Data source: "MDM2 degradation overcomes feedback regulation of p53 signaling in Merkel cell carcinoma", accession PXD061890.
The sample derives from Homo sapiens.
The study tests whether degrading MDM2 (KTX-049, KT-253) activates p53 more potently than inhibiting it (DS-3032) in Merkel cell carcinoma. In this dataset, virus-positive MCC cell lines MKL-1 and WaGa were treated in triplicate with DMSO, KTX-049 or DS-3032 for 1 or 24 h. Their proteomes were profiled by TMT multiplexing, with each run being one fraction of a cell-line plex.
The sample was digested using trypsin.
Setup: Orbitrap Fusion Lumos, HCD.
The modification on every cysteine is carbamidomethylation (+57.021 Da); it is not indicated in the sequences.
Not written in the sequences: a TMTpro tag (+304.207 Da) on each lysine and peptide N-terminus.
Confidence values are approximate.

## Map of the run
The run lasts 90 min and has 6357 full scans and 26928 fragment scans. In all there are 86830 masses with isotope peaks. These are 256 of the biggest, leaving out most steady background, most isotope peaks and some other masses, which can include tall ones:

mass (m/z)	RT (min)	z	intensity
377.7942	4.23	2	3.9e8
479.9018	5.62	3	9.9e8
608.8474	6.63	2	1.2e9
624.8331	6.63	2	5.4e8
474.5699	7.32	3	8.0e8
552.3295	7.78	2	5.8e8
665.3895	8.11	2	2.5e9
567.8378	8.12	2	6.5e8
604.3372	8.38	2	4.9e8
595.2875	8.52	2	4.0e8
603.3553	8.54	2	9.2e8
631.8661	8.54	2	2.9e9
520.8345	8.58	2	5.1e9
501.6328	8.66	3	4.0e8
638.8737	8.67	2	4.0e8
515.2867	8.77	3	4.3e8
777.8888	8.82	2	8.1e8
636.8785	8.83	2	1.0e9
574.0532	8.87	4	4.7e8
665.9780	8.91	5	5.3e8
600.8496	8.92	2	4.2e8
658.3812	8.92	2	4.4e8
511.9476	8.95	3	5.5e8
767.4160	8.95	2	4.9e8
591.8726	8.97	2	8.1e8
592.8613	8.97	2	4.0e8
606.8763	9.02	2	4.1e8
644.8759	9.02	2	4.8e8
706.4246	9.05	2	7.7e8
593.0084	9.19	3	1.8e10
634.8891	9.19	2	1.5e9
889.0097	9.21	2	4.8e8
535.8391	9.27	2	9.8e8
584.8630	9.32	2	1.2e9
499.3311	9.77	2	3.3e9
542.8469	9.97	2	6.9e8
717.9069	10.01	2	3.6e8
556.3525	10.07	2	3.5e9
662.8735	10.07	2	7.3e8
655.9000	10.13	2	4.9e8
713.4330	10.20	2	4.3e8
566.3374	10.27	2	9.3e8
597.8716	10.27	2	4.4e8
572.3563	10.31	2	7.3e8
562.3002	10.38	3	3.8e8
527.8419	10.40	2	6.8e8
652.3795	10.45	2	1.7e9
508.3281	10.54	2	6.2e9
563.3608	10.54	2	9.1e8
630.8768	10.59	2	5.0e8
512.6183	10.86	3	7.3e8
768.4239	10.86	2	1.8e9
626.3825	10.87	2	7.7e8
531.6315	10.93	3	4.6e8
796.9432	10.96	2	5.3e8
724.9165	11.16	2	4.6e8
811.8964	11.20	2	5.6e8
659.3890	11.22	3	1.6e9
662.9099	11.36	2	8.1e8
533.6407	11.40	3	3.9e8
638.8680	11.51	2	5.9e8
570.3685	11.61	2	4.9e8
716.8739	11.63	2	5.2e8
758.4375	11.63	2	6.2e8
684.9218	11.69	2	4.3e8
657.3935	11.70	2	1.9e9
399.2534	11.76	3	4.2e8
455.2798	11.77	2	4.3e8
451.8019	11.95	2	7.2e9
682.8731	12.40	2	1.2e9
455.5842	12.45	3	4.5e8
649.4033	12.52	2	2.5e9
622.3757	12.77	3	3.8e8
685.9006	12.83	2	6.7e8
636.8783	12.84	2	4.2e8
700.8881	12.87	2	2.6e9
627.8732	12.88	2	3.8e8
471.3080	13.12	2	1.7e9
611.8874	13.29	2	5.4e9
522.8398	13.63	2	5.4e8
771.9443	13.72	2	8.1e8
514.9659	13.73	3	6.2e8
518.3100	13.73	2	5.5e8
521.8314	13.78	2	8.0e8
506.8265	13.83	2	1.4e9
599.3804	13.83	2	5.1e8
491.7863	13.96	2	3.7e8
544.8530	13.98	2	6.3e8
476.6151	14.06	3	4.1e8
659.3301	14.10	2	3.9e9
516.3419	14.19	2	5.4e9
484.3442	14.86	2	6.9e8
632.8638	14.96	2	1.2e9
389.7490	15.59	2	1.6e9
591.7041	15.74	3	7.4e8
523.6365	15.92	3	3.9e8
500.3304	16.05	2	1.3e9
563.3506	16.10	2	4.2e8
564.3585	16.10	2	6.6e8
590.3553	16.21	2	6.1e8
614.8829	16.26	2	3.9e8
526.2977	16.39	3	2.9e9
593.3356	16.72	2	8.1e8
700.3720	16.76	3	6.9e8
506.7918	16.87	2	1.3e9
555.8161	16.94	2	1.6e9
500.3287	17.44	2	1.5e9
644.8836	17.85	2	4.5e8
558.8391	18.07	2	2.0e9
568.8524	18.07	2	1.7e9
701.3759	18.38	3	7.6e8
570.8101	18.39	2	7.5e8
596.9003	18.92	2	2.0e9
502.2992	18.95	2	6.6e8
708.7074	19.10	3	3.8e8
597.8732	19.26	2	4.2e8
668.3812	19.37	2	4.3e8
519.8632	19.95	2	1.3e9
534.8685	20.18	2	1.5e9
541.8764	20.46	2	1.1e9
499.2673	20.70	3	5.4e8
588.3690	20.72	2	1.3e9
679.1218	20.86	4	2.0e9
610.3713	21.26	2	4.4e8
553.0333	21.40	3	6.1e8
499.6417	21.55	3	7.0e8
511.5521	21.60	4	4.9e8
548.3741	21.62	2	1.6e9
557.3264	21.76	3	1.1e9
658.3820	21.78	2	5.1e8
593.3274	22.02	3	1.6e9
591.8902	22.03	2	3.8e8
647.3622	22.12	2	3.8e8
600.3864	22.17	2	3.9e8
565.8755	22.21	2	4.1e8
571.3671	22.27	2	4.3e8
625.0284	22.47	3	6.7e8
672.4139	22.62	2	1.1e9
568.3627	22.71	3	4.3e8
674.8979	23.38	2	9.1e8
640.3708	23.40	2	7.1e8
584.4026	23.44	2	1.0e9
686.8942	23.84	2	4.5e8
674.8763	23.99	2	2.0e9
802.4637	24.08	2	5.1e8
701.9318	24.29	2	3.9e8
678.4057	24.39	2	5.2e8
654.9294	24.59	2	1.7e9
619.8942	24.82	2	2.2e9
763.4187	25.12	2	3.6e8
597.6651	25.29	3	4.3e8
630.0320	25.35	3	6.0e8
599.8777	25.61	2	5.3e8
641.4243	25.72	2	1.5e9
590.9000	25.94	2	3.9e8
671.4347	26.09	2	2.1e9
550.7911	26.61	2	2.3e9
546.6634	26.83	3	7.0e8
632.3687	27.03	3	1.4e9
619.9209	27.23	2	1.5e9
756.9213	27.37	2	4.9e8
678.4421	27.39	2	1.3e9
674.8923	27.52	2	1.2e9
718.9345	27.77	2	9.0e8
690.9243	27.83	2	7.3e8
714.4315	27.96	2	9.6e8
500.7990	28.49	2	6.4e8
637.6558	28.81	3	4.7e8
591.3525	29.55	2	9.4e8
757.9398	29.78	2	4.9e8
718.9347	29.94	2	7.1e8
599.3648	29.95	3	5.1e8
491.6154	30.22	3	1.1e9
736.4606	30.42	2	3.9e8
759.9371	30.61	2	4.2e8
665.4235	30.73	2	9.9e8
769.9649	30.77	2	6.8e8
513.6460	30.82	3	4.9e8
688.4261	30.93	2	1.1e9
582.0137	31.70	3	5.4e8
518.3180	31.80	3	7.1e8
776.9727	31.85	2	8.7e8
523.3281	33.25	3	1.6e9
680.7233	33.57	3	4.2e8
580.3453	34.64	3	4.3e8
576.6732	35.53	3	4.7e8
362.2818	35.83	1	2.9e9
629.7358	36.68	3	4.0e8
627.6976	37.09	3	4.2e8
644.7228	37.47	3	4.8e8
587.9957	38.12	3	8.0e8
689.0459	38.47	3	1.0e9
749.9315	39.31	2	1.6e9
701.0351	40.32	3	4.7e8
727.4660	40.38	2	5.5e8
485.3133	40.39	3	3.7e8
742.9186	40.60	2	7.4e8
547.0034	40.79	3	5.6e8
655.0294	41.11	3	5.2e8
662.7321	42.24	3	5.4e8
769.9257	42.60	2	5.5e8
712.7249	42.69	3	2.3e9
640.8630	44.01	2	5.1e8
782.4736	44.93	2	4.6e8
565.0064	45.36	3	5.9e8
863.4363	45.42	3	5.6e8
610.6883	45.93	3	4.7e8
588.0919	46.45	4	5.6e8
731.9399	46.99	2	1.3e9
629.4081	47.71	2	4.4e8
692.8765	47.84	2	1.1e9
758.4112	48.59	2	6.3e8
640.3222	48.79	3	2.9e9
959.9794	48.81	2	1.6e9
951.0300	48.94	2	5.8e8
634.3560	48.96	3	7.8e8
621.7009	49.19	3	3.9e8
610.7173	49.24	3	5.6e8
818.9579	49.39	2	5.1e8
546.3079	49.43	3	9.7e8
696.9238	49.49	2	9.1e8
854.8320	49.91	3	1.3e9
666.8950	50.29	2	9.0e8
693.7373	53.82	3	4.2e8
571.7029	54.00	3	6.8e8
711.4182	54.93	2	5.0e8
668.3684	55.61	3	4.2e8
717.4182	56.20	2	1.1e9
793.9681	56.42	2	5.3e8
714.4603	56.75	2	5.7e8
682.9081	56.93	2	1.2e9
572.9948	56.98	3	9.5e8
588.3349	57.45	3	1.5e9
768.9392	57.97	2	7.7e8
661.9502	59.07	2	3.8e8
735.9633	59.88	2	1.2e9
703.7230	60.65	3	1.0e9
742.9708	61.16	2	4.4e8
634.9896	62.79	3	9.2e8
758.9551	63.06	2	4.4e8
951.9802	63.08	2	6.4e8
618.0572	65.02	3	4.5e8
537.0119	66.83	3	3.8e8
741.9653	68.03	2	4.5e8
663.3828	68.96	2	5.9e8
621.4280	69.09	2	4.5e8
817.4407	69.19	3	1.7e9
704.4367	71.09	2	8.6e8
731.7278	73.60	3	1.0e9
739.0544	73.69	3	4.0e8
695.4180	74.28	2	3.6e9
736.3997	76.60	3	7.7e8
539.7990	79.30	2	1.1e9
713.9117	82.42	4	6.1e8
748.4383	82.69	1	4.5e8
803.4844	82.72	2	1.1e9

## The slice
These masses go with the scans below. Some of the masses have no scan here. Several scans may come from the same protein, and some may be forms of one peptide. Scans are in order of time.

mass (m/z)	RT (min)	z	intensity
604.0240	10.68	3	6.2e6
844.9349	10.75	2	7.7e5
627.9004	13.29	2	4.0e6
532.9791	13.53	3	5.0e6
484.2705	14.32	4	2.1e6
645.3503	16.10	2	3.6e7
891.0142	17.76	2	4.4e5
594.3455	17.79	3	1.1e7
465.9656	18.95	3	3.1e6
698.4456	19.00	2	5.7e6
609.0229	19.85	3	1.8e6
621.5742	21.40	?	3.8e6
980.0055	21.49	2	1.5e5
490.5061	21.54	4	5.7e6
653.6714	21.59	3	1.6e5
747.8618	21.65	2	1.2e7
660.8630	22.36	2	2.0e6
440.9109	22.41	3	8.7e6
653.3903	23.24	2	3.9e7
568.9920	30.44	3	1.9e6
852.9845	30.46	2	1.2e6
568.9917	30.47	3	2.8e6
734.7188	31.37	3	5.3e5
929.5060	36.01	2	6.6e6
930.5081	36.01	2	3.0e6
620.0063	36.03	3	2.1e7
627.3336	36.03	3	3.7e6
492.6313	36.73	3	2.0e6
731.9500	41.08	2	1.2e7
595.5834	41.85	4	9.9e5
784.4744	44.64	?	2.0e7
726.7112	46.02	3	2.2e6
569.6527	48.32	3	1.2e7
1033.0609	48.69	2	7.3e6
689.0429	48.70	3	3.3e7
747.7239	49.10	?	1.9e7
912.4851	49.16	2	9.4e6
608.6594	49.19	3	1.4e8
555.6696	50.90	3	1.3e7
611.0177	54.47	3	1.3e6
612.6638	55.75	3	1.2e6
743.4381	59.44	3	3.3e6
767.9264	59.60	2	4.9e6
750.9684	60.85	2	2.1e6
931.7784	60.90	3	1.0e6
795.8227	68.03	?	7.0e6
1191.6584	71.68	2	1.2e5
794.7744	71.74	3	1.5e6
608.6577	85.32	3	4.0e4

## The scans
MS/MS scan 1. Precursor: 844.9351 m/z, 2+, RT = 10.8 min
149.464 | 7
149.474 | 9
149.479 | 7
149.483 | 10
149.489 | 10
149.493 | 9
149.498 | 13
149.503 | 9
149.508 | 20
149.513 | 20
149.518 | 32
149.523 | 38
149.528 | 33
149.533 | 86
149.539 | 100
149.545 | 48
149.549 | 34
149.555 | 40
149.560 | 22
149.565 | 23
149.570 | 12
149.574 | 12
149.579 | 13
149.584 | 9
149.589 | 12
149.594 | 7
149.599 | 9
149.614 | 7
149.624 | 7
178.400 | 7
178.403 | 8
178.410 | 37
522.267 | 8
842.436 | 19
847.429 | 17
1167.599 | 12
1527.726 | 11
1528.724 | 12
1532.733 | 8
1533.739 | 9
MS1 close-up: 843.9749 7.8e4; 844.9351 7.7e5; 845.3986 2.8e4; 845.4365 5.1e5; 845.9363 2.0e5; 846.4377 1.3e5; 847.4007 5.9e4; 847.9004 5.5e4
Fragment assignments: no ion series assigned
ID: not identified

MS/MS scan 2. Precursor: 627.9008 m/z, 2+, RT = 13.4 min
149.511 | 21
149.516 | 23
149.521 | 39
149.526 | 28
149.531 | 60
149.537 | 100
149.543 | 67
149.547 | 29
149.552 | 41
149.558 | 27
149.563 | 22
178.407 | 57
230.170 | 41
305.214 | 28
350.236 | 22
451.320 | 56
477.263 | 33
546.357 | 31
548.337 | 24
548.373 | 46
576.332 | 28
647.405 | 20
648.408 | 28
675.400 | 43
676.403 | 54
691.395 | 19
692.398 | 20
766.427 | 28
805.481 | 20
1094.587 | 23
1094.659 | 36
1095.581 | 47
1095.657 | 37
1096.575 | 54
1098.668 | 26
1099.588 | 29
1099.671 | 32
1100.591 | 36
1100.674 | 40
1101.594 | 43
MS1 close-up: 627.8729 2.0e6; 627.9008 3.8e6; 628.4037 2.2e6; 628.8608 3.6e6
Fragment assignments: no ion series assigned
ID: no peptide assigned

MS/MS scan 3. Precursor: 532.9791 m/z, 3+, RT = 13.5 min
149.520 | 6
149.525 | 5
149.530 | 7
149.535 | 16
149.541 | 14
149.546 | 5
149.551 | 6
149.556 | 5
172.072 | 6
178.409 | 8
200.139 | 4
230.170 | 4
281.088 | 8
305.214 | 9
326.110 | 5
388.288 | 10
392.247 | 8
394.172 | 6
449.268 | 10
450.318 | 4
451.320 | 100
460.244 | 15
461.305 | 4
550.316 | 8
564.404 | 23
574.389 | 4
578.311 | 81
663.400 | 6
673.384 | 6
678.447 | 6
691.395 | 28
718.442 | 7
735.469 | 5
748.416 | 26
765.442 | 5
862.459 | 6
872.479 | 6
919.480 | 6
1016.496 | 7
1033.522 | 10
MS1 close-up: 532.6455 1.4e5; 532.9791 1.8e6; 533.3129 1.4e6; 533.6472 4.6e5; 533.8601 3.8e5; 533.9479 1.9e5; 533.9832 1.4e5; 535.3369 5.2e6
Fragment assignments: GN internal at 172.072; tag ion at 305.214; b1 at 392.247; b2 at 449.268; y1 at 451.320; a3 at 550.316; y2 at 564.404; b3 at 578.311; a4 at 663.400; b4-H2O at 673.384; y3 at 678.447; b4 at 691.395; y4-NH3 at 718.442; y4 at 735.469; b5 at 748.416; b6 at 862.459; b7 at 919.480; b8-NH3 at 1016.496; b8 at 1033.522
ID: SGELGNGNIK
Assignment confidence: 99%

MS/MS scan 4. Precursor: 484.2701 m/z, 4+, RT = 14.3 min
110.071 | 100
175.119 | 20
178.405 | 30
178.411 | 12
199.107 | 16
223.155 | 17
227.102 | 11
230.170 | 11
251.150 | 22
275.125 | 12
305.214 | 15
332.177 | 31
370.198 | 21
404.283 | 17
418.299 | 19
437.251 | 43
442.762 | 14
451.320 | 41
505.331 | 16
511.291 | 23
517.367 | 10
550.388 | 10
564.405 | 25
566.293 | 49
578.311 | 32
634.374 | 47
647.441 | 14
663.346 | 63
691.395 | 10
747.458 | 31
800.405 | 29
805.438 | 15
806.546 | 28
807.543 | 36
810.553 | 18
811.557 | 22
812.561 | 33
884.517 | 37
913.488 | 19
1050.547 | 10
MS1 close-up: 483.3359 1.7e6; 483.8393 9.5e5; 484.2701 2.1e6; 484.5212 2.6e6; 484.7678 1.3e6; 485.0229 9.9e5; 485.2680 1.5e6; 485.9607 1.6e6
Fragment assignments: Imm-H at 110.071; y1 at 175.119; PE-CO internal at 199.107; IH-CO internal at 223.155; PE internal at 227.102; IH internal at 251.150; HH internal at 275.125; tag ion at 305.214; y5^2 at 332.177; b1 at 418.299; y3 at 437.251; b5^2 at 442.762; b2 at 505.331; b6^2 at 511.291; y4 at 566.293; b3 at 634.374; y5 at 663.346; b4 at 747.458; y6 at 800.405; b5 at 884.517; y7 at 913.488; y8 at 1050.547
ID: LSEIHHLHPEYVR
Assignment confidence: 99%

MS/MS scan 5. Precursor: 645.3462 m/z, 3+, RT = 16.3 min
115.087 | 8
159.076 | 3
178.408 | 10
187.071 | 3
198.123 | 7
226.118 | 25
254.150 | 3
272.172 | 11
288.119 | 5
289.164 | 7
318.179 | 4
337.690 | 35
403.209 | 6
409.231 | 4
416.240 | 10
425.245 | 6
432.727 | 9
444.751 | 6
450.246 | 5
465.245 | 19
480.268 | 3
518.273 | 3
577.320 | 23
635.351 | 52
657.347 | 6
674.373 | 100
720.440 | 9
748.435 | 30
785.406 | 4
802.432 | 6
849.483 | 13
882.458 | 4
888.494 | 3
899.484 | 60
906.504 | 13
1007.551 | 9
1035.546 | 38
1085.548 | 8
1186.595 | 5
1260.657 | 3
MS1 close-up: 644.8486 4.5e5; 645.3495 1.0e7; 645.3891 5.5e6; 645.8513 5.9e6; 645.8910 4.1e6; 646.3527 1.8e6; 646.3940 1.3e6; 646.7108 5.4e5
Fragment assignments: TG internal at 159.076; GE internal at 187.071; PQ-CO internal at 198.123; PQ internal at 226.118; y2 at 272.172; TGE internal at 288.119; y5^2 at 289.164; y6^2 at 337.690; PPAH internal at 403.209; y3 at 409.231; y8^2 at 450.246; b1 at 465.245; y4 at 480.268; y5 at 577.320; b3 at 635.351; y6-NH3 at 657.347; y6 at 674.373; a4 at 720.440; b4 at 748.435; y7-NH3 at 785.406; y7 at 802.432; b5 at 849.483; y8-NH3 at 882.458; b6-H2O at 888.494; y8 at 899.484; b6 at 906.504; a7 at 1007.551; b7 at 1035.546; y10 at 1085.548; y11 at 1186.595; b9 at 1260.657
ID: CLGLTGEPQPPAHPR
Assignment confidence: 99%

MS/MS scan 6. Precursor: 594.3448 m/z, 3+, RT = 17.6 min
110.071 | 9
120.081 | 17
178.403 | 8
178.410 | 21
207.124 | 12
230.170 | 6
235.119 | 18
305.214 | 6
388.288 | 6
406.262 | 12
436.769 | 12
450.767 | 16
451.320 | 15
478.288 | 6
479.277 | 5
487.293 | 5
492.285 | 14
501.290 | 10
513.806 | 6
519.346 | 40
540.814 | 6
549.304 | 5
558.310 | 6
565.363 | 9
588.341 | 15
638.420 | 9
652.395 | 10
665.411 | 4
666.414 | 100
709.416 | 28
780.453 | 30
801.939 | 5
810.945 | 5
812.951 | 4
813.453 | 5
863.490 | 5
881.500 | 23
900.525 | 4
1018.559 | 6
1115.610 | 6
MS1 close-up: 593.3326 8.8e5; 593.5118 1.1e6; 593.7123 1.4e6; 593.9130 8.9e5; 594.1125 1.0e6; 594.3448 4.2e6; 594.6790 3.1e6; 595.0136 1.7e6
Fragment assignments: Imm-H at 110.071; Imm-F at 120.081; PH-CO internal at 207.124; PH internal at 235.119; tag ion at 305.214; b1 at 406.262; b5^2 at 450.767; y1 at 451.320; b6-H2O^2 at 492.285; b6^2 at 501.290; b2 at 519.346; y8-H2O^2 at 549.304; y8^2 at 558.310; y2 at 565.363; parent-H2O^3 at 588.341; a3 at 638.420; y3 at 652.395; b3 at 666.414; y4 at 709.416; y5 at 780.453; y6-H2O at 863.490; y6 at 881.500; b5 at 900.525; y7 at 1018.559; y8 at 1115.610
ID: TIFPHTAGSNK
Assignment confidence: 99%

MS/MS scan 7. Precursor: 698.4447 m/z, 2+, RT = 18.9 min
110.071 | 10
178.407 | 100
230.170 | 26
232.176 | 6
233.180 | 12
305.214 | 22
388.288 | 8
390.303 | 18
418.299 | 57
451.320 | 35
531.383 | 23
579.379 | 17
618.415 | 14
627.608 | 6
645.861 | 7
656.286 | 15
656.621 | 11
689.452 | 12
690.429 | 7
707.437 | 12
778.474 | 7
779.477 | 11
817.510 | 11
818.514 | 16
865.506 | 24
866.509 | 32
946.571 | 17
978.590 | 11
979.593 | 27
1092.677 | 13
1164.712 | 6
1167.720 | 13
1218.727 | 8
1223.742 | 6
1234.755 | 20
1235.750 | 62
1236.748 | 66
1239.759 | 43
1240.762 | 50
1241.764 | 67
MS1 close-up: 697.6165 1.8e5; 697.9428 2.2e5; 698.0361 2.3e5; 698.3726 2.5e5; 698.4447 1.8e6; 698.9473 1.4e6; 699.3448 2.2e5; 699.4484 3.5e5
Fragment assignments: tag ion at 305.214; a1 at 390.303; b1 at 418.299; y1 at 451.320; b2 at 531.383; y2 at 579.379; b3 at 618.415; b4 at 689.452; y3 at 707.437; y4 at 778.474; b5 at 817.510; y5 at 865.506; y6 at 978.590
ID: LISAQQK
Assignment confidence: 99%

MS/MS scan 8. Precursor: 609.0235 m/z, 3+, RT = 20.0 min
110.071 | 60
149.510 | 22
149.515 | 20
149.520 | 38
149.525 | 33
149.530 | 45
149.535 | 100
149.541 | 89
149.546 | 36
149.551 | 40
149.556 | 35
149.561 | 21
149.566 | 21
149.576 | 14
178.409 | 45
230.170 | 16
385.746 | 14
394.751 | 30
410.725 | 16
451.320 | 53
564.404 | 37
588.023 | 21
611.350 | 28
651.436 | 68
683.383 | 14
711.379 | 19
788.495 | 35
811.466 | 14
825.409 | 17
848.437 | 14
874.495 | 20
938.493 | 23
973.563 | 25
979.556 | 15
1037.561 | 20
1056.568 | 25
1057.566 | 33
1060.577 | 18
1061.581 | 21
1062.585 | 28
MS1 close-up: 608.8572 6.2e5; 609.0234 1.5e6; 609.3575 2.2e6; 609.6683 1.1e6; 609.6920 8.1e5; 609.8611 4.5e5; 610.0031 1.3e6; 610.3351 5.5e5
Fragment assignments: Imm-H at 110.071; y4-H2O^2 at 385.746; y4^2 at 394.751; y1 at 451.320; y2 at 564.404; y3 at 651.436; y4 at 788.495; b5 at 825.409; b6-CH4SO at 874.495; b6 at 938.493; b7-CH4SO at 973.563; b7 at 1037.561
ID: QM(ox)GTSLVHSLK
Assignment confidence: 99%
Probable second peptide in the scan: YGWHPATVCK, 3+, precursor 609.67. Ions: y2 at 611.350; b3 at 711.379; y4 at 811.466; b4 at 848.437; y6 at 979.556

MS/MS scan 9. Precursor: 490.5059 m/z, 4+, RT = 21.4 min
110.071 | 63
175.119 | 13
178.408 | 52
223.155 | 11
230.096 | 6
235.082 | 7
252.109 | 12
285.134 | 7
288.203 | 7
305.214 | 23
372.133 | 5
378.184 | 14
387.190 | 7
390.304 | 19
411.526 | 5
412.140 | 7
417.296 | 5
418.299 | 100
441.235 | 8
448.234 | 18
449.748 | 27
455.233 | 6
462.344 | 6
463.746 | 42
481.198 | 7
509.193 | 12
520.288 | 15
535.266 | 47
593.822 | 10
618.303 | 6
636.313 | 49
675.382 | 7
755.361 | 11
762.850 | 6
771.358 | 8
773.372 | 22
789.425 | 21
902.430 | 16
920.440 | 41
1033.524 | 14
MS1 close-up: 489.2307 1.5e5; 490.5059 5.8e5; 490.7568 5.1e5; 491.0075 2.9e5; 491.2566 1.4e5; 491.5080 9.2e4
Fragment assignments: Imm-H at 110.071; y1 at 175.119; NH internal at 252.109; FH internal at 285.134; y2 at 288.203; tag ion at 305.214; PCN internal at 372.133; y6-H2O^2 at 378.184; y6^2 at 387.190; a1 at 390.304; CNH internal at 412.140; b1 at 418.299; y3 at 448.234; b5-NH3^2 at 455.233; b5^2 at 463.746; PCNH internal at 509.193; b6^2 at 520.288; y4 at 535.266; b7^2 at 593.822; y5-H2O at 618.303; y5 at 636.313; b3 at 675.382; y6-H2O at 755.361; y12-NH3^2 at 762.850; y12^2 at 771.358; y6 at 773.372; b4 at 789.425; y7-H2O at 902.430; y7 at 920.440; y8 at 1033.524
ID: LPCNHIFHTSCLR
Assignment confidence: 99%

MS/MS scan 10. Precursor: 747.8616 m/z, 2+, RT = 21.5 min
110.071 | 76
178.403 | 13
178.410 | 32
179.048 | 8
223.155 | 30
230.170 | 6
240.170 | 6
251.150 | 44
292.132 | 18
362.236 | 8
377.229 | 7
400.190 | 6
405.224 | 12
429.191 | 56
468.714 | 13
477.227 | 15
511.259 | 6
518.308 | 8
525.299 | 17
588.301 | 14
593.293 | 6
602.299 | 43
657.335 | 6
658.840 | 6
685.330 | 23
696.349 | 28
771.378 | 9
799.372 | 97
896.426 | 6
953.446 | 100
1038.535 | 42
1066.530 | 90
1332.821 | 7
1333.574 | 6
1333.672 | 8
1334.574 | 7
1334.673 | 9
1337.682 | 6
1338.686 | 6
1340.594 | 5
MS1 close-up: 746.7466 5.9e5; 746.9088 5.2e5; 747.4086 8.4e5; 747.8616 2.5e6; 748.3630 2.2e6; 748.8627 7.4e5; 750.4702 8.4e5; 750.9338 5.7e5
Fragment assignments: Imm-H at 110.071; y1 at 179.048; IH-CO internal at 223.155; IH internal at 251.150; y2 at 292.132; b1 at 362.236; PGIH internal at 405.224; y3 at 429.191; PGIHL internal at 518.308; b2 at 525.299; b8-H2O^2 at 593.293; b8^2 at 602.299; a3 at 657.335; b9^2 at 658.840; b3 at 685.330; y6 at 696.349; a4 at 771.378; b4 at 799.372; b5 at 896.426; b6 at 953.446; a7 at 1038.535; b7 at 1066.530
ID: GYCNPGIHLC
Assignment confidence: 99%

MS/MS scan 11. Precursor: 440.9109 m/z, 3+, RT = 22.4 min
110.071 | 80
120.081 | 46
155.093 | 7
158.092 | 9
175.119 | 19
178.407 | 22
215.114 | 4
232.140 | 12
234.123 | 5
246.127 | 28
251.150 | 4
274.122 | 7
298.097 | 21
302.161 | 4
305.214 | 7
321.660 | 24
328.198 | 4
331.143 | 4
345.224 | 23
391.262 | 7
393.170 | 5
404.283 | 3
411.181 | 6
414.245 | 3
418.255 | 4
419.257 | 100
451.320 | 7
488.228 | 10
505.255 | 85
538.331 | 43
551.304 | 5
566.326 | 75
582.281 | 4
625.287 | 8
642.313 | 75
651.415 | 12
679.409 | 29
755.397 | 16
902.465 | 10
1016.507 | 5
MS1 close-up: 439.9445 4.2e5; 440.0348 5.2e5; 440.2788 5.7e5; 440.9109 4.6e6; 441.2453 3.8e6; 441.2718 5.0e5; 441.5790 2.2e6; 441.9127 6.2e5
Fragment assignments: Imm-H at 110.071; Imm-F at 120.081; y1-NH3 at 158.092; y1 at 175.119; y2-NH3 at 215.114; y2 at 232.140; CL-CO internal at 246.127; LH internal at 251.150; CL internal at 274.122; HC internal at 298.097; tag ion at 305.214; y5^2 at 321.660; y3-NH3 at 328.198; CLG internal at 331.143; y3 at 345.224; a1 at 391.262; LHC internal at 411.181; b1 at 419.257; y4-NH3 at 488.228; y4 at 505.255; a2 at 538.331; b2 at 566.326; y5-NH3 at 625.287; y5 at 642.313; a3 at 651.415; b3 at 679.409; y6 at 755.397; y7 at 902.465
ID: NFLHCLGR
Assignment confidence: 99%

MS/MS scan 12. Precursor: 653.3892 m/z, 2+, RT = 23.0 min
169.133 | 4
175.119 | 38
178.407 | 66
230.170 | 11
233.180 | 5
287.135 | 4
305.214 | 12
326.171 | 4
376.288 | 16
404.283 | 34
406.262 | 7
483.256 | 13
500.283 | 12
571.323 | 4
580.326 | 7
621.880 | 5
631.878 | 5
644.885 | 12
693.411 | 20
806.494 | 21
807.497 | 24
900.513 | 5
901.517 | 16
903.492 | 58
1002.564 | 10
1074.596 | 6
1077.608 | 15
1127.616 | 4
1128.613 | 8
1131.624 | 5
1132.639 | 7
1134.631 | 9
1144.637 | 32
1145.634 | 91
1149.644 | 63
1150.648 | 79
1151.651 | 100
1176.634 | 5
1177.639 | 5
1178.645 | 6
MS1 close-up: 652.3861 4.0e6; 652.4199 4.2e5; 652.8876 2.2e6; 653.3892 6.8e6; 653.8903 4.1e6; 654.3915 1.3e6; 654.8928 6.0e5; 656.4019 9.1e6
Fragment assignments: y1 at 175.119; y2-NH3 at 287.135; tag ion at 305.214; b1 at 406.262; y4-NH3 at 483.256; y4 at 500.283; b3 at 580.326; b4 at 693.411; b5 at 806.494; y8 at 900.513
ID: TSSIIPVER
Assignment confidence: 99%

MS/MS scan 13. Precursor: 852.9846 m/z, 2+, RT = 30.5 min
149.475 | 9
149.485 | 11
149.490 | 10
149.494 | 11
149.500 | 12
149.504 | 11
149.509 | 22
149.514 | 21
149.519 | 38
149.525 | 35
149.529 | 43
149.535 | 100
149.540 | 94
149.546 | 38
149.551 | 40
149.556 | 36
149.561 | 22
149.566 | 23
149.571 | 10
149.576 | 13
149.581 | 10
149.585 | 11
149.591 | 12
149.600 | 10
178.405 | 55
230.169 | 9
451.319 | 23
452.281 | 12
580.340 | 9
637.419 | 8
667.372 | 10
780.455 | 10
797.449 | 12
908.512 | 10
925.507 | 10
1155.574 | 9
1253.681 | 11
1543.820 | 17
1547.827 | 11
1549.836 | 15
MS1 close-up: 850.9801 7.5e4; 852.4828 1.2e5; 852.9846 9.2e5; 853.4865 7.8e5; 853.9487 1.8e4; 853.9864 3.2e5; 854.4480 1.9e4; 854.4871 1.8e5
Fragment assignments: y1 at 451.319; b1 at 452.281; b3 at 580.340; y3 at 637.419; b4 at 667.372; b5 at 780.455; y4 at 797.449; b6 at 908.512; y5 at 925.507; b8 at 1155.574; y9 at 1253.681
ID: FGASIQCSVK
Assignment confidence: 90%

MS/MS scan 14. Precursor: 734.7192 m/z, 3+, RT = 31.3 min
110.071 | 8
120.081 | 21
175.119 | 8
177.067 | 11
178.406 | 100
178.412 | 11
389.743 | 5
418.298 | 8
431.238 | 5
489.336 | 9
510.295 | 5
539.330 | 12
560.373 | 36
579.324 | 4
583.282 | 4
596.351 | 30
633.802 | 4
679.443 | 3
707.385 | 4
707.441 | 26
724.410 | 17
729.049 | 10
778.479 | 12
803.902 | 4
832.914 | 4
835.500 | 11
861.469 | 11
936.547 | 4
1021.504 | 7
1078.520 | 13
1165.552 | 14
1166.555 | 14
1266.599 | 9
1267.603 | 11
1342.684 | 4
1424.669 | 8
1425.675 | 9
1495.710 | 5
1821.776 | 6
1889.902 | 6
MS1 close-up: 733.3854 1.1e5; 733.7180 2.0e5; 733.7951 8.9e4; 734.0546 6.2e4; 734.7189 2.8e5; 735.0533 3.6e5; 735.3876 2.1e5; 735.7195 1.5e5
Fragment assignments: Imm-H at 110.071; Imm-F at 120.081; y1 at 175.119; b1 at 418.298; y8^2 at 431.238; b2 at 489.336; y5 at 539.330; b3 at 560.373; y6-NH3 at 579.324; y11^2 at 583.282; y6 at 596.351; y12^2 at 633.802; a4 at 679.443; y7-NH3 at 707.385; b4 at 707.441; y7 at 724.410; parent-NH3^3 at 729.049; b5 at 778.479; b13^2 at 803.902; b6 at 835.500; y8 at 861.469; b7 at 936.547; y9 at 1021.504; y10 at 1078.520; y11 at 1165.552; y11 13C at 1166.555; y12 at 1266.599; y12 13C at 1267.603; y14 at 1424.669; y14 13C at 1425.675; y15 at 1495.710
ID: LAAFAGTTSGCHQGPGPLR
Assignment confidence: 99%

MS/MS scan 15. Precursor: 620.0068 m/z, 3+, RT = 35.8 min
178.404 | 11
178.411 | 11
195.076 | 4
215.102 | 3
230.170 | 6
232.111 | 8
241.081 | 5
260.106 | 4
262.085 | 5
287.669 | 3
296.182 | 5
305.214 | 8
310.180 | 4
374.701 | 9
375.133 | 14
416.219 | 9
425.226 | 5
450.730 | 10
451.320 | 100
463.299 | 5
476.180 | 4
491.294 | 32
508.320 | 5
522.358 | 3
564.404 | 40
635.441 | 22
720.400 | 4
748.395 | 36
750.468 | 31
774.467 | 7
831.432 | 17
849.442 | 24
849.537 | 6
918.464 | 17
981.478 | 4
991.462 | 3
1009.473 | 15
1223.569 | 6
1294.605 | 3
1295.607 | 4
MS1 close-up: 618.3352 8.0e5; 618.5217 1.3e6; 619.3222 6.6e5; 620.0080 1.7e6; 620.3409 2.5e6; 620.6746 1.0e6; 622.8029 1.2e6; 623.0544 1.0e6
Fragment assignments: VD internal at 215.102; CV-CO internal at 232.111; CV internal at 260.106; TC internal at 262.085; tag ion at 305.214; CVD internal at 375.133; y1 at 451.320; a1 at 463.299; TCVD internal at 476.180; b1 at 491.294; y2 at 564.404; y3 at 635.441; a3 at 720.400; b3 at 748.395; y4 at 750.468; b4-H2O at 831.432; b4 at 849.442; y5 at 849.537; a5 at 981.478; b5-H2O at 991.462; b5 at 1009.473; b7 at 1223.569; b8 at 1294.605; b8 13C at 1295.607
ID: WQETCVDAIK
Assignment confidence: 99%

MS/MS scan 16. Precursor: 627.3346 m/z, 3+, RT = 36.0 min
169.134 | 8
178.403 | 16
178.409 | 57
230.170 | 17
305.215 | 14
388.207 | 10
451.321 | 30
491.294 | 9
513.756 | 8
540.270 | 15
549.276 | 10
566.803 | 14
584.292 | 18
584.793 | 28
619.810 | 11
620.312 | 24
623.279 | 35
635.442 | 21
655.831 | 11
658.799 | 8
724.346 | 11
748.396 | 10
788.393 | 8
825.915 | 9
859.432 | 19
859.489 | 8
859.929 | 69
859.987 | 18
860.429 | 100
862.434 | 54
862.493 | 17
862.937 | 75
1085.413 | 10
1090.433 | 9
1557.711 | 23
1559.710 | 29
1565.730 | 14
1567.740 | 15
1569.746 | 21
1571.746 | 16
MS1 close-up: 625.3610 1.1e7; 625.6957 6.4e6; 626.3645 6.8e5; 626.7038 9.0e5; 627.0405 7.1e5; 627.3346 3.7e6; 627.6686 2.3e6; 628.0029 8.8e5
Fragment assignments: tag ion at 305.215; y1 at 451.321; b1 at 491.294; y7^2 at 566.803; y3 at 635.442; b3 at 748.396
ID: WQETCVDAIK and a sodium ion in place of a proton (+21.982 Da), position not fixed by the fragments
Assignment confidence: 40%
Alternatives: other (confidence 60%)

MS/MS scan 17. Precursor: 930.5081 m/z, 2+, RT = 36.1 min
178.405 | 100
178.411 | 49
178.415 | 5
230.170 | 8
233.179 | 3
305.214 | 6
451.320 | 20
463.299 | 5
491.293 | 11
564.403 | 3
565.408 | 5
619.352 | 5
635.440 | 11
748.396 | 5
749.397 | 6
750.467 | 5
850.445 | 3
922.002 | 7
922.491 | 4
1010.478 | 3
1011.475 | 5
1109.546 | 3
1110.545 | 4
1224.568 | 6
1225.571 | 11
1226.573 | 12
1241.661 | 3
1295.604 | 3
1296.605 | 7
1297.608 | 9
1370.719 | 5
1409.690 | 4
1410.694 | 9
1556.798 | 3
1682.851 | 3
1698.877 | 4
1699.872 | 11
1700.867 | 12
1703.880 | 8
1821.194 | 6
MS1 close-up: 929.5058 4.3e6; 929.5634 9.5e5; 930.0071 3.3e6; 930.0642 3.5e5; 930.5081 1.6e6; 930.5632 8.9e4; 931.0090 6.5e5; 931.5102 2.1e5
Fragment assignments: tag ion at 305.214; y1 at 451.320; a1 at 463.299; b1 at 491.293; y2 at 564.403; y2 13C at 565.408; b2 at 619.352; y3 at 635.440; b3 at 748.396; b3 13C at 749.397; y4 at 750.467
ID: WQETCVDAIK as its M+2 isotope
Assignment confidence: 99%

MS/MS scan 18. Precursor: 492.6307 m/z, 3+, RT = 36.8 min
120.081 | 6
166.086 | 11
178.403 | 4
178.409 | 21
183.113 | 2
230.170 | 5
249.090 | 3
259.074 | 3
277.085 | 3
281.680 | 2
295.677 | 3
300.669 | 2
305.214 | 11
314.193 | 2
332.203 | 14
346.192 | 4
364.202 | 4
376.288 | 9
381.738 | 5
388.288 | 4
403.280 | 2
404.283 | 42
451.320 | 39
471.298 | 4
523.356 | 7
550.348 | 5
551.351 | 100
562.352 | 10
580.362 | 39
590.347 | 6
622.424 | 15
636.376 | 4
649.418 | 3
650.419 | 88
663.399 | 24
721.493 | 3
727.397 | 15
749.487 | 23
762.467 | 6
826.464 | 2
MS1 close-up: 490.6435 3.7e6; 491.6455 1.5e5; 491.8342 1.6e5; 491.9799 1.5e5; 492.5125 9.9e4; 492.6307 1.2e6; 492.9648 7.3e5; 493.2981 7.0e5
Fragment assignments: Imm-F at 120.081; M(ox)E-CO internal at 249.090; M(ox)E-H2O internal at 259.074; M(ox)E internal at 277.085; y2-H2O^2 at 281.680; tag ion at 305.214; y3-CH4SO^2 at 332.203; y3^2 at 364.202; a1 at 376.288; b1 at 404.283; y1 at 451.320; parent-CH4SO^3 at 471.298; a2 at 523.356; b2 at 551.351; y2-H2O at 562.352; y2 at 580.362; a3 at 622.424; b3 at 650.419; y3-CH4SO at 663.399; a4 at 721.493; y3 at 727.397; b4 at 749.487; y4-CH4SO at 762.467; y4 at 826.464
ID: VFVVM(ox)EK
Assignment confidence: 99%

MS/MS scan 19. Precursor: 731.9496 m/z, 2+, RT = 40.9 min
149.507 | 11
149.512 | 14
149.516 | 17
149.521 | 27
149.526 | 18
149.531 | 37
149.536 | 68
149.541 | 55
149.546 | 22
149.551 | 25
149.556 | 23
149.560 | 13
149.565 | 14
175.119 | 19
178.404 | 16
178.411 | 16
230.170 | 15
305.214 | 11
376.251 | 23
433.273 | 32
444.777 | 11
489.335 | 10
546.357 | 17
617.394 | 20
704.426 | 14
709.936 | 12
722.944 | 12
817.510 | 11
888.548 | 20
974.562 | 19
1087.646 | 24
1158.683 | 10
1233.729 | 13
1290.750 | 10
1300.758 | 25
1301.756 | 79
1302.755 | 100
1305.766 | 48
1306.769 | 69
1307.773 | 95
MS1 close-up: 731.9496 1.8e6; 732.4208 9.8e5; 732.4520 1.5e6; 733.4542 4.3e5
Fragment assignments: y1 at 175.119; tag ion at 305.214; b1 at 376.251; b2 at 489.335; b4 at 704.426; parent-H2O^2 at 722.944; b5 at 817.510; b6 at 888.548; y9 at 974.562; y10 at 1087.646
ID: AINTLALSTVR
Assignment confidence: 90%

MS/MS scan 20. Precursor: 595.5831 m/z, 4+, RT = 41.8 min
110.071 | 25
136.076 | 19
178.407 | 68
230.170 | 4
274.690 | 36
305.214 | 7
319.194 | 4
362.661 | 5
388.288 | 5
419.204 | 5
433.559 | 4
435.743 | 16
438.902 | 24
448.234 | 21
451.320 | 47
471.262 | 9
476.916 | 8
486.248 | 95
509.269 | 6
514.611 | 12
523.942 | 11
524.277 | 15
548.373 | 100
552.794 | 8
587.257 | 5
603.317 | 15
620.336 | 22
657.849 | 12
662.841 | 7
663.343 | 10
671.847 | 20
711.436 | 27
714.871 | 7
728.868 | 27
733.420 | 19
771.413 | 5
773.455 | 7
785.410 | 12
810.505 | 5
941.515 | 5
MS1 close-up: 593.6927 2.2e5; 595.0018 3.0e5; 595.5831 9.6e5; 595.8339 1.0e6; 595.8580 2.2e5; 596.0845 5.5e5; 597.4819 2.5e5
Fragment assignments: Imm-H at 110.071; Imm-Y at 136.076; y2^2 at 274.690; tag ion at 305.214; b4^2 at 435.743; b8^3 at 448.234; y1 at 451.320; b5^2 at 471.262; b9^3 at 486.248; b10^3 at 523.942; b10^3 13C at 524.277; y2 at 548.373; b6^2 at 552.794; b7^2 at 603.317; b2 at 620.336; b8-H2O^2 at 662.841; b8-H2O^2 13C at 663.343; b8^2 at 671.847; y3 at 711.436; b9^2 at 728.868; b3 at 733.420; b10^2 at 785.410; y4 at 810.505; b5 at 941.515
ID: WEIHAYTHNLVYPK
Assignment confidence: 99%

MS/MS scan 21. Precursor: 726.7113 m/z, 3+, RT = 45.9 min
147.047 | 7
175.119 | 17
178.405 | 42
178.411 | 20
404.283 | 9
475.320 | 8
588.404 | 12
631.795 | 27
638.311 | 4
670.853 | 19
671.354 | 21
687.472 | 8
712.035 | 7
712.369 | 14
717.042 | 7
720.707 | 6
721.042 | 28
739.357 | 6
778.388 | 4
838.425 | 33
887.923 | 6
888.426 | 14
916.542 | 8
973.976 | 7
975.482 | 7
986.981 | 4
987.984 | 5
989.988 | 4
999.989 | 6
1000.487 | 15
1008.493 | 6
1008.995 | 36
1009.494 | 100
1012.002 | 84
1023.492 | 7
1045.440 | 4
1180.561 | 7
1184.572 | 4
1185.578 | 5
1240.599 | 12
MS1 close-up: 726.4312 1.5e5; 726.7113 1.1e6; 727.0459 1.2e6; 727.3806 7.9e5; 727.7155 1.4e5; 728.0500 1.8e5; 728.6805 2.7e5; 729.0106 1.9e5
Fragment assignments: y1 at 175.119; b1 at 404.283; b2 at 475.320; b3 at 588.404; y6 at 638.311; b4 at 687.472; parent-H2O^3 at 720.707; parent-NH3^3 at 721.042; y7 at 739.357; y8 at 838.425; y17^2 at 887.923; y12 at 1240.599
ID: VALVNDSLSDVTSTTSSR + a sodium ion in place of a proton (+21.982 Da) (site open)
Assignment confidence: 90%

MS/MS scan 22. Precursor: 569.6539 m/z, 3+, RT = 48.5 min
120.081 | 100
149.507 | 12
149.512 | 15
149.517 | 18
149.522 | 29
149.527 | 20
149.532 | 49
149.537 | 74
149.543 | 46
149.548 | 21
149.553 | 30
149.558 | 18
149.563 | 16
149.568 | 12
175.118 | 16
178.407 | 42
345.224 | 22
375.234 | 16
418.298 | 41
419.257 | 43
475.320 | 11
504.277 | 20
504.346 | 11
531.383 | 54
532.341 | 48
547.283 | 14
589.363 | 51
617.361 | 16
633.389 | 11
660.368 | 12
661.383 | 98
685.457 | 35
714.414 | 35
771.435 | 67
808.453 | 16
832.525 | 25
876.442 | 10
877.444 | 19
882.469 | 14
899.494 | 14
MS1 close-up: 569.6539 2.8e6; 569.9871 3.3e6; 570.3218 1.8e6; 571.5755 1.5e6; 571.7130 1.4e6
Fragment assignments: Imm-F at 120.081; y1 at 175.118; y3 at 375.234; b1 at 419.257; y4 at 504.277; a2 at 504.346; b2 at 532.341; y5 at 617.361; a3 at 633.389; b3 at 661.383; y6 at 714.414; y7 at 771.435; b4 at 808.453; y8-NH3 at 882.469; y8 at 899.494
ID: NLEFQGPLEISR
Assignment confidence: 99%

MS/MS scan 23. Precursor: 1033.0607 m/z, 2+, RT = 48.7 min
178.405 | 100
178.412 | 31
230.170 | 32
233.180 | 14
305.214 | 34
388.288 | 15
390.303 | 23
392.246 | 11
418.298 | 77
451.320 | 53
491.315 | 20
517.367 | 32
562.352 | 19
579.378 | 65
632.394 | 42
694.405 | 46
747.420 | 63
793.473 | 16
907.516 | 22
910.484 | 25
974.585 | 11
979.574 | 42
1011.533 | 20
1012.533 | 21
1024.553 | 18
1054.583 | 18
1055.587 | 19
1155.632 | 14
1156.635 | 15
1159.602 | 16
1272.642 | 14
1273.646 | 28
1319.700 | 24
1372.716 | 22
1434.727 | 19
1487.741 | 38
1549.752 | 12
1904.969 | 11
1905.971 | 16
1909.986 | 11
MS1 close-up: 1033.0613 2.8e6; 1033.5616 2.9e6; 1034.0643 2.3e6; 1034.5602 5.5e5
Fragment assignments: tag ion at 305.214; a1 at 390.303; b1 at 418.298; y1 at 451.320; b2 at 517.367; y2-NH3 at 562.352; y2 at 579.378; b3 at 632.394; y3 at 694.405; b4 at 747.420; y4 at 793.473; y5 at 907.516; b5 at 910.484; b6 at 1011.533; b6 13C at 1012.533; parent-NH3^2 at 1024.553; y6 at 1054.583; y6 13C at 1055.587; y7 at 1155.632; y7 13C at 1156.635; b8 at 1272.642
ID: LVDDYTFNVDQK
Assignment confidence: 99%

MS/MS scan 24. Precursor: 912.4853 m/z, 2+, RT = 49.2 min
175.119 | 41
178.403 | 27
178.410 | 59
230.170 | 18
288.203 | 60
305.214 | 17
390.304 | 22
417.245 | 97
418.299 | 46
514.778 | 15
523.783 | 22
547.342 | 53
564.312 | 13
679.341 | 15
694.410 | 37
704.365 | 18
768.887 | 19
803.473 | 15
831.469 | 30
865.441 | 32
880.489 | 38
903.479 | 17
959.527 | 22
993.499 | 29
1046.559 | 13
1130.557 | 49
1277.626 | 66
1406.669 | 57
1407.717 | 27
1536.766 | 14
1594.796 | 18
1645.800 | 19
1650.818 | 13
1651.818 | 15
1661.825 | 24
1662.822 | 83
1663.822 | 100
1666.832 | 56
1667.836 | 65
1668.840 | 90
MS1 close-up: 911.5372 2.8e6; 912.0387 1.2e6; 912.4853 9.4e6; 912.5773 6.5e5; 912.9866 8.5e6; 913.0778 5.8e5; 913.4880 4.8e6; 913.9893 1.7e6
Fragment assignments: y1 at 175.119; y2 at 288.203; tag ion at 305.214; a1 at 390.304; y3 at 417.245; b1 at 418.299; b6-H2O^2 at 514.778; b6^2 at 523.783; b2 at 547.342; b7-H2O^2 at 564.312; y5 at 679.341; b3 at 694.410; b9^2 at 704.365; b10^2 at 768.887; a4 at 803.473; b4 at 831.469; y7 at 865.441; parent-H2O^2 at 903.479; b5 at 959.527; y8 at 993.499; b6 at 1046.559; y9 at 1130.557; y10 at 1277.626; y11 at 1406.669; b9 at 1407.717; b10 at 1536.766
ID: LEFHQSVFDELR
Assignment confidence: 99%

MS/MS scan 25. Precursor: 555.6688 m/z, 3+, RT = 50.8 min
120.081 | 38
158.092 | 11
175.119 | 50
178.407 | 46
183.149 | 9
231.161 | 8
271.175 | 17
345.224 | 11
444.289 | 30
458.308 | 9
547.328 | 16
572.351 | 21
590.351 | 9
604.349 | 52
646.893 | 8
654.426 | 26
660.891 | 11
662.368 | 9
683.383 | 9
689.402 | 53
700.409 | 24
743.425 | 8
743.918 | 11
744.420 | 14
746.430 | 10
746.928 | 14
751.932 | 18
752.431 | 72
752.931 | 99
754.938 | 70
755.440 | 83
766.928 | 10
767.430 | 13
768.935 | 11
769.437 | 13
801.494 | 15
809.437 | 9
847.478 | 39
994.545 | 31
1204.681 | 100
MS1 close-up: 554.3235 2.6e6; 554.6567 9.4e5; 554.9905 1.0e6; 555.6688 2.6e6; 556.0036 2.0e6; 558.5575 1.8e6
Fragment assignments: Imm-F at 120.081; y1-NH3 at 158.092; y1 at 175.119; b1^2 at 231.161; y2-NH3 at 271.175; y3 at 345.224; y4 at 458.308; b6^2 at 547.328; y5 at 572.351; b7^2 at 604.349; b3-NH3 at 654.426; b8^2 at 660.891; y6-NH3 at 683.383; b9^2 at 689.402; y6 at 700.409; b4-NH3 at 801.494; y7 at 847.478; y8 at 994.545; y10 at 1204.681
ID: RPLFFQNLGIR
Assignment confidence: 99%

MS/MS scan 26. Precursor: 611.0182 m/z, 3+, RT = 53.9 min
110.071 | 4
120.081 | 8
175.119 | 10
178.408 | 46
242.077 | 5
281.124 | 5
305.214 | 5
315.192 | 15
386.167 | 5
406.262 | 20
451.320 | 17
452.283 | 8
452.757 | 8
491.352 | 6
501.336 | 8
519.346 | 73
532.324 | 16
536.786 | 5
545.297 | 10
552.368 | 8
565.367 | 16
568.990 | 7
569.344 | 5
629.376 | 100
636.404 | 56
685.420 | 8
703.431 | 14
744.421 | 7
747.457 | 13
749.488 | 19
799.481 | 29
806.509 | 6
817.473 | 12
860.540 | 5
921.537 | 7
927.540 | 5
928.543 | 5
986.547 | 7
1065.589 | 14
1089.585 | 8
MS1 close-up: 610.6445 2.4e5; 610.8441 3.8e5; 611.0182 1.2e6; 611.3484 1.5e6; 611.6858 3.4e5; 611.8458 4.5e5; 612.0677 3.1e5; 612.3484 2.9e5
Fragment assignments: Imm-F at 120.081; y1 at 175.119; tag ion at 305.214; y5^2 at 315.192; PSNS internal at 386.167; b1 at 406.262; a2 at 491.352; b2-H2O at 501.336; b2 at 519.346; y4 at 532.324; y5 at 629.376; b4-H2O at 685.420; b4 at 703.431; y7 at 799.481; b5 at 817.473; y8 at 927.540; y8 13C at 928.543; b8 at 1089.585
ID: TLPSNSQGIPPFLR
Assignment confidence: 99%

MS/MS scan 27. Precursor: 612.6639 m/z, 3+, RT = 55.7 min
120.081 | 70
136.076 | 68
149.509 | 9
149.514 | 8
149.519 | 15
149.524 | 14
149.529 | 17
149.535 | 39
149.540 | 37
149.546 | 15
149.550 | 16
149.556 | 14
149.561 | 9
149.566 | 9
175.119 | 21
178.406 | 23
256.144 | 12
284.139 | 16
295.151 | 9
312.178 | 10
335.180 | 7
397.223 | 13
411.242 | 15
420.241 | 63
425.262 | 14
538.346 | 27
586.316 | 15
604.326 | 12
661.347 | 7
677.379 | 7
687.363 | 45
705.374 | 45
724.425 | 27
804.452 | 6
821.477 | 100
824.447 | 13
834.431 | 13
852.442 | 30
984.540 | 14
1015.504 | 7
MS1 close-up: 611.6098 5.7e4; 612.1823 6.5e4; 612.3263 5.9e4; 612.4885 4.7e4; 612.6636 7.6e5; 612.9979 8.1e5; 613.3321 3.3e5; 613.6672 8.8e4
Fragment assignments: Imm-F at 120.081; Imm-Y at 136.076; y1 at 175.119; PW-CO internal at 256.144; PW internal at 284.139; y2-NH3 at 295.151; y2 at 312.178; PWL internal at 397.223; y6^2 at 411.242; b1 at 420.241; y3 at 425.262; y4 at 538.346; b3-H2O at 586.316; b3 at 604.326; a4 at 677.379; b4-H2O at 687.363; b4 at 705.374; y5 at 724.425; y6-NH3 at 804.452; y6 at 821.477; a5 at 824.447; b5-H2O at 834.431; b5 at 852.442; y7 at 984.540; b6 at 1015.504
ID: DPSTFYPWLIHR
Assignment confidence: 99%

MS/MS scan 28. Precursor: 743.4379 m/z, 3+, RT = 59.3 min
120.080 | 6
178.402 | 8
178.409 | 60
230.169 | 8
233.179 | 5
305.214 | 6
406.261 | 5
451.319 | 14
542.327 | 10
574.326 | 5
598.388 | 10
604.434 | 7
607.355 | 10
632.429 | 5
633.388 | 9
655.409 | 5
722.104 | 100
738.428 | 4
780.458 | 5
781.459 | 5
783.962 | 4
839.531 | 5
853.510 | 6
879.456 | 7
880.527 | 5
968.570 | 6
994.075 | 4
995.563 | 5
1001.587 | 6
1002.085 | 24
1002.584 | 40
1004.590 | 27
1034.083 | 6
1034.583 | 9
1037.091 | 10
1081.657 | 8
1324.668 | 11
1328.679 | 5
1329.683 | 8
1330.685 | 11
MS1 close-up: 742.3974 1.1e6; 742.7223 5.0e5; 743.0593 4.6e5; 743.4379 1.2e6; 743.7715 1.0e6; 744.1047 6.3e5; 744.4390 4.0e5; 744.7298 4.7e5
Fragment assignments: Imm-F at 120.080; tag ion at 305.214; b1 at 406.261; y1 at 451.319; b7^2 at 574.326; y2 at 598.388; a3 at 604.434; b3 at 632.429; parent-CH4SO^3 at 722.104; y4 at 839.531; y5 at 968.570; y6 at 1081.657
ID: TLIM(ox)RPDLELQFK
Assignment confidence: 90%

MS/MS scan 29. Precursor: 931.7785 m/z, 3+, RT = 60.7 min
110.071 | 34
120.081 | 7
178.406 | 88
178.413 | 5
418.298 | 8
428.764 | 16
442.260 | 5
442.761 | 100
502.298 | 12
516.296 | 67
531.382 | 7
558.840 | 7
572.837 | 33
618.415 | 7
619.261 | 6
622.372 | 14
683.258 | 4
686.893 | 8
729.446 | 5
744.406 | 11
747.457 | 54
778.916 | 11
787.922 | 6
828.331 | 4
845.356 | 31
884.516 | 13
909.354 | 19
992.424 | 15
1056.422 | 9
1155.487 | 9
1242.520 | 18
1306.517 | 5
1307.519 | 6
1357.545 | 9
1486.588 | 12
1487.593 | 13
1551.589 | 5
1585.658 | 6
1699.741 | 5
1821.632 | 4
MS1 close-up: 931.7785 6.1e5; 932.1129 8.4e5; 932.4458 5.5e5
Fragment assignments: Imm-H at 110.071; Imm-F at 120.081; b1 at 418.298; b5^2 at 442.761; b6^2 at 516.296; b2 at 531.382; b7^2 at 572.837; b3 at 618.415; y5-CH4SO at 619.261; b8^2 at 622.372; y5 at 683.258; b9^2 at 686.893; b4-H2O at 729.446; b10^2 at 744.406; b4 at 747.457; b11-H2O^2 at 778.916; b11^2 at 787.922; y7-CH4SO at 845.356; b5 at 884.516; y7 at 909.354; y8-CH4SO at 992.424; y8 at 1056.422; y9-CH4SO at 1155.487; y10-CH4SO at 1242.520; y10 at 1306.517; y10 13C at 1307.519; y11-CH4SO at 1357.545; y12-CH4SO at 1486.588; y12-CH4SO 13C at 1487.593; y13-CH4SO at 1585.658
ID: IISEHFLVEDSYFPENM(ox)CSR
Assignment confidence: 99%

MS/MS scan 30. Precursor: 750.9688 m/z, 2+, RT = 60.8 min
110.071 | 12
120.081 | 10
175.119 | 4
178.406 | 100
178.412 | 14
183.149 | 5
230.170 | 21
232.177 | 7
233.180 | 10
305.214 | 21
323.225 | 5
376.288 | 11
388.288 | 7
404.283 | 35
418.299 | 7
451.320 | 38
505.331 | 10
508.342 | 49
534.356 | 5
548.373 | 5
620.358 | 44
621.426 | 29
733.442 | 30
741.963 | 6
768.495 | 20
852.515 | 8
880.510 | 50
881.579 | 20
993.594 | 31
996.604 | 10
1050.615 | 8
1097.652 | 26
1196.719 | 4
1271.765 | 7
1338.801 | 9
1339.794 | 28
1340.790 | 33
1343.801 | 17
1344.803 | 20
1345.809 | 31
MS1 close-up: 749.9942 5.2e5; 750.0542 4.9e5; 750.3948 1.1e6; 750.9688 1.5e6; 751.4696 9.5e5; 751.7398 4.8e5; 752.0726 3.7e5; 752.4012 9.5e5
Fragment assignments: Imm-F at 120.081; tag ion at 305.214; a1 at 376.288; b1 at 404.283; y1 at 451.320; b2 at 505.331; y2 at 508.342; b3 at 620.358; y3 at 621.426; b4 at 733.442; parent-H2O^2 at 741.963; y4 at 768.495; a5 at 852.515; b5 at 880.510; y5 at 881.579; b6 at 993.594; y6 at 996.604; b7 at 1050.615; y7 at 1097.652
ID: VTDLFIGK
Assignment confidence: 99%

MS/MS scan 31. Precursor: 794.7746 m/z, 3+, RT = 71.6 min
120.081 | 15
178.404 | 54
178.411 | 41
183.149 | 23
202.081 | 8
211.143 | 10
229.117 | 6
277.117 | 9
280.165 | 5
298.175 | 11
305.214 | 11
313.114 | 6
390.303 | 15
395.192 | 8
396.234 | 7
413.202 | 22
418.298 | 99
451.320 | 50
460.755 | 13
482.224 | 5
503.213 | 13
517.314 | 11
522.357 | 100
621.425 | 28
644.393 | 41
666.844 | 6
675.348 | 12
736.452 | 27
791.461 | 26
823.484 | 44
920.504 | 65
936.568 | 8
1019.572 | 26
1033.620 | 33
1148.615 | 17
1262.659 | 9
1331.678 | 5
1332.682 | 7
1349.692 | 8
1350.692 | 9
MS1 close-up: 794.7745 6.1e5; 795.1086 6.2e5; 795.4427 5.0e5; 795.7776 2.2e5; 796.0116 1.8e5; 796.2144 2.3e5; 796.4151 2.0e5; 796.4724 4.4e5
Fragment assignments: Imm-F at 120.081; PL-CO internal at 183.149; NS internal at 202.081; PL internal at 211.143; EV internal at 229.117; EF internal at 277.117; SPL-H2O internal at 280.165; SPL internal at 298.175; tag ion at 305.214; a1 at 390.303; PLSD internal at 413.202; b1 at 418.298; y1 at 451.320; PEFE internal at 503.213; y7^2 at 517.314; y2 at 522.357; y3 at 621.425; b3 at 644.393; y4 at 736.452; b4 at 791.461; y5 at 823.484; b5 at 920.504; y6 at 936.568; b6 at 1019.572; y7 at 1033.620; b7 at 1148.615; b8 at 1262.659; b9-H2O at 1331.678; b9-H2O 13C at 1332.682; b9 at 1349.692; b9 13C at 1350.692
ID: IPEFEVENSPLSDVAK
Assignment confidence: 99%

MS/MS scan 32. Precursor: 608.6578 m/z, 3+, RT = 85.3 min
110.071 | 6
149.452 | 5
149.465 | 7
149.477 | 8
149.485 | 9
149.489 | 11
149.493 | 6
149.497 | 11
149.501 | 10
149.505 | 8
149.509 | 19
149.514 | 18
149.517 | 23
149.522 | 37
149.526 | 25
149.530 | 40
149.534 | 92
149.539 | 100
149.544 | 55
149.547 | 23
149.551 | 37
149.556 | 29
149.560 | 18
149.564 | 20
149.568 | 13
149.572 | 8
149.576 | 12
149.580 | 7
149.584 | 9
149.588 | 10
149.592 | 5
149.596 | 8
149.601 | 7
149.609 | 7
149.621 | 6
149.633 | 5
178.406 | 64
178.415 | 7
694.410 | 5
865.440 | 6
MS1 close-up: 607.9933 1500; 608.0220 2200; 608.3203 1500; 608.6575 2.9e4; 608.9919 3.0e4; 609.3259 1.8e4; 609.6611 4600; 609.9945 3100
Fragment assignments: Imm-H at 110.071; b3 at 694.410; y7 at 865.440
ID: LEFHQSVFDELR
Assignment confidence: 60%
Alternatives: other (confidence 40%)

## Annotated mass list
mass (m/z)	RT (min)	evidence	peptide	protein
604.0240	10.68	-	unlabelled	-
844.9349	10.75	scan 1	unlabelled	-
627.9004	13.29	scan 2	unlabelled	-
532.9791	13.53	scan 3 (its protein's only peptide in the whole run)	SGELGNGNIK	PCNA (rests on one peptide)
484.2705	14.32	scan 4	LSEIHHLHPEYVR	ZC3HAV1
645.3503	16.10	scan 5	CLGLTGEPQPPAHPR	PRAG1
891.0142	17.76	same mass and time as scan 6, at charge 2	TIFPHTAGSNK	BAIAP2L1
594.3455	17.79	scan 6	TIFPHTAGSNK	BAIAP2L1
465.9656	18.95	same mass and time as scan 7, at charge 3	LISAQQK	JADE1
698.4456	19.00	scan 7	LISAQQK	JADE1
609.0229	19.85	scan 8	QM(ox)GTSLVHSLK	JADE1
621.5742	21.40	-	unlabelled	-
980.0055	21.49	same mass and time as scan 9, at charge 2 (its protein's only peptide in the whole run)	LPCNHIFHTSCLR	SYVN1 (rests on one peptide)
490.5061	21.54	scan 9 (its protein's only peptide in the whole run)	LPCNHIFHTSCLR	SYVN1 (rests on one peptide)
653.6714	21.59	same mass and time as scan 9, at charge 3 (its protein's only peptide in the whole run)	LPCNHIFHTSCLR	SYVN1 (rests on one peptide)
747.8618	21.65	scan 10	GYCNPGIHLC	ZC3HAV1
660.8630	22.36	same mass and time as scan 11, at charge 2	NFLHCLGR	CHM
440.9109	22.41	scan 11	NFLHCLGR	CHM
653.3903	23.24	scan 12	TSSIIPVER	PTPRZ1
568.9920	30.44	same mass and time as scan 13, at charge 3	FGASIQCSVK	JADE1
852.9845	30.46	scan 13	FGASIQCSVK	JADE1
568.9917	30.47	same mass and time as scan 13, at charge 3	FGASIQCSVK	JADE1
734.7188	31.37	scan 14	LAAFAGTTSGCHQGPGPLR	PRAG1
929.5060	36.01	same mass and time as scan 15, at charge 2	WQETCVDAIK	BAIAP2L1
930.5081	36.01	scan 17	WQETCVDAIK as its M+2 isotope	BAIAP2L1
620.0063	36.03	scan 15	WQETCVDAIK	BAIAP2L1
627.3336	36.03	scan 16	WQETCVDAIK and a sodium ion in place of a proton (+21.982 Da), position not fixed by the fragments (only a guess)	BAIAP2L1, if the peptide is right
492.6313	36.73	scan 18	VFVVM(ox)EK	PRKD3 (or a close relative)
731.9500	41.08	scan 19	AINTLALSTVR	NELFB
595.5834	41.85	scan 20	WEIHAYTHNLVYPK	PRKD3
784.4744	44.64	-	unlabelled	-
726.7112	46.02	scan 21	VALVNDSLSDVTSTTSSR with a sodium ion in place of a proton (+21.982 Da) (unlocalised)	ZC3HAV1
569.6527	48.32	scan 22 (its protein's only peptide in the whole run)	NLEFQGPLEISR	VPS37C (rests on one peptide)
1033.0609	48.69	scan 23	LVDDYTFNVDQK	NELFB
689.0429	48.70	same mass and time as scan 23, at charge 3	LVDDYTFNVDQK	NELFB
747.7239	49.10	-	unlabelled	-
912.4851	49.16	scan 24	LEFHQSVFDELR	NELFB
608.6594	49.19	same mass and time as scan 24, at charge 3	LEFHQSVFDELR	NELFB
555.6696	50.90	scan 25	RPLFFQNLGIR	REL
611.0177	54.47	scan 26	TLPSNSQGIPPFLR	REL
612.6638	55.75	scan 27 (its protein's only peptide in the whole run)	DPSTFYPWLIHR	EMX2 (rests on one peptide)
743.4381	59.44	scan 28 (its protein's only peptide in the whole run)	TLIM(ox)RPDLELQFK	ZMIZ2 (rests on one peptide)
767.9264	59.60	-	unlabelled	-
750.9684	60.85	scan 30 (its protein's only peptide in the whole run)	VTDLFIGK	RTTN (rests on one peptide)
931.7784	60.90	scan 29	IISEHFLVEDSYFPENM(ox)CSR	CHM
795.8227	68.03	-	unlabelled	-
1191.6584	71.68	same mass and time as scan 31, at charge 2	IPEFEVENSPLSDVAK	HAUS6
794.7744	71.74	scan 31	IPEFEVENSPLSDVAK	HAUS6
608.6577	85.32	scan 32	LEFHQSVFDELR (uncertain)	NELFB, if the peptide is right

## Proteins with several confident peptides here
- Scans 4, 10 and 21: 3 peptides of Zinc finger CCCH-type antiviral protein 1 (ZC3HAV1, Q7Z2W4). These scans cover residues 486-503, 558-567 and 730-742 of its 902 residues.
- Scans 5 and 14: 2 peptides of Inactive tyrosine-protein kinase PRAG1 (PRAG1, Q86YV5). These scans cover residues 211-229 and 390-404 of its 1406 residues.
- Scans 6, 15 and 17: 2 peptides of BAR/IMD domain-containing adapter protein 2-like 1 (BAIAP2L1, Q9UHR4). These scans cover residues 225-234 and 346-356 of its 511 residues. Scan 16 may belong here too.
- Scans 7, 8 and 13: 3 peptides of Protein Jade-1 (JADE1, Q6IE81). These scans cover residues 322-331, 582-592 and 642-648 of its 842 residues.
- Scans 11 and 29: 2 peptides of Rab proteins geranylgeranyltransferase component A 1 (CHM, P24386). These scans cover residues 360-367 and 427-446 of its 653 residues.
- Scans 18 and 20: 2 peptides of Serine/threonine-protein kinase D3 (PRKD3, O94806). These scans cover residues 648-654 and 862-875 of its 890 residues. 1 of the peptides could also come from a close relative.
- Scans 19, 23 and 24: 3 peptides of Negative elongation factor B (NELFB, Q8WX92). These scans cover residues 59-70, 310-320 and 381-392 of its 580 residues. Scan 32 may belong here too.
- Scans 25 and 26: 2 peptides of Proto-oncogene c-Rel (REL, Q04864). These scans cover residues 98-108 and 435-448 of its 619 residues.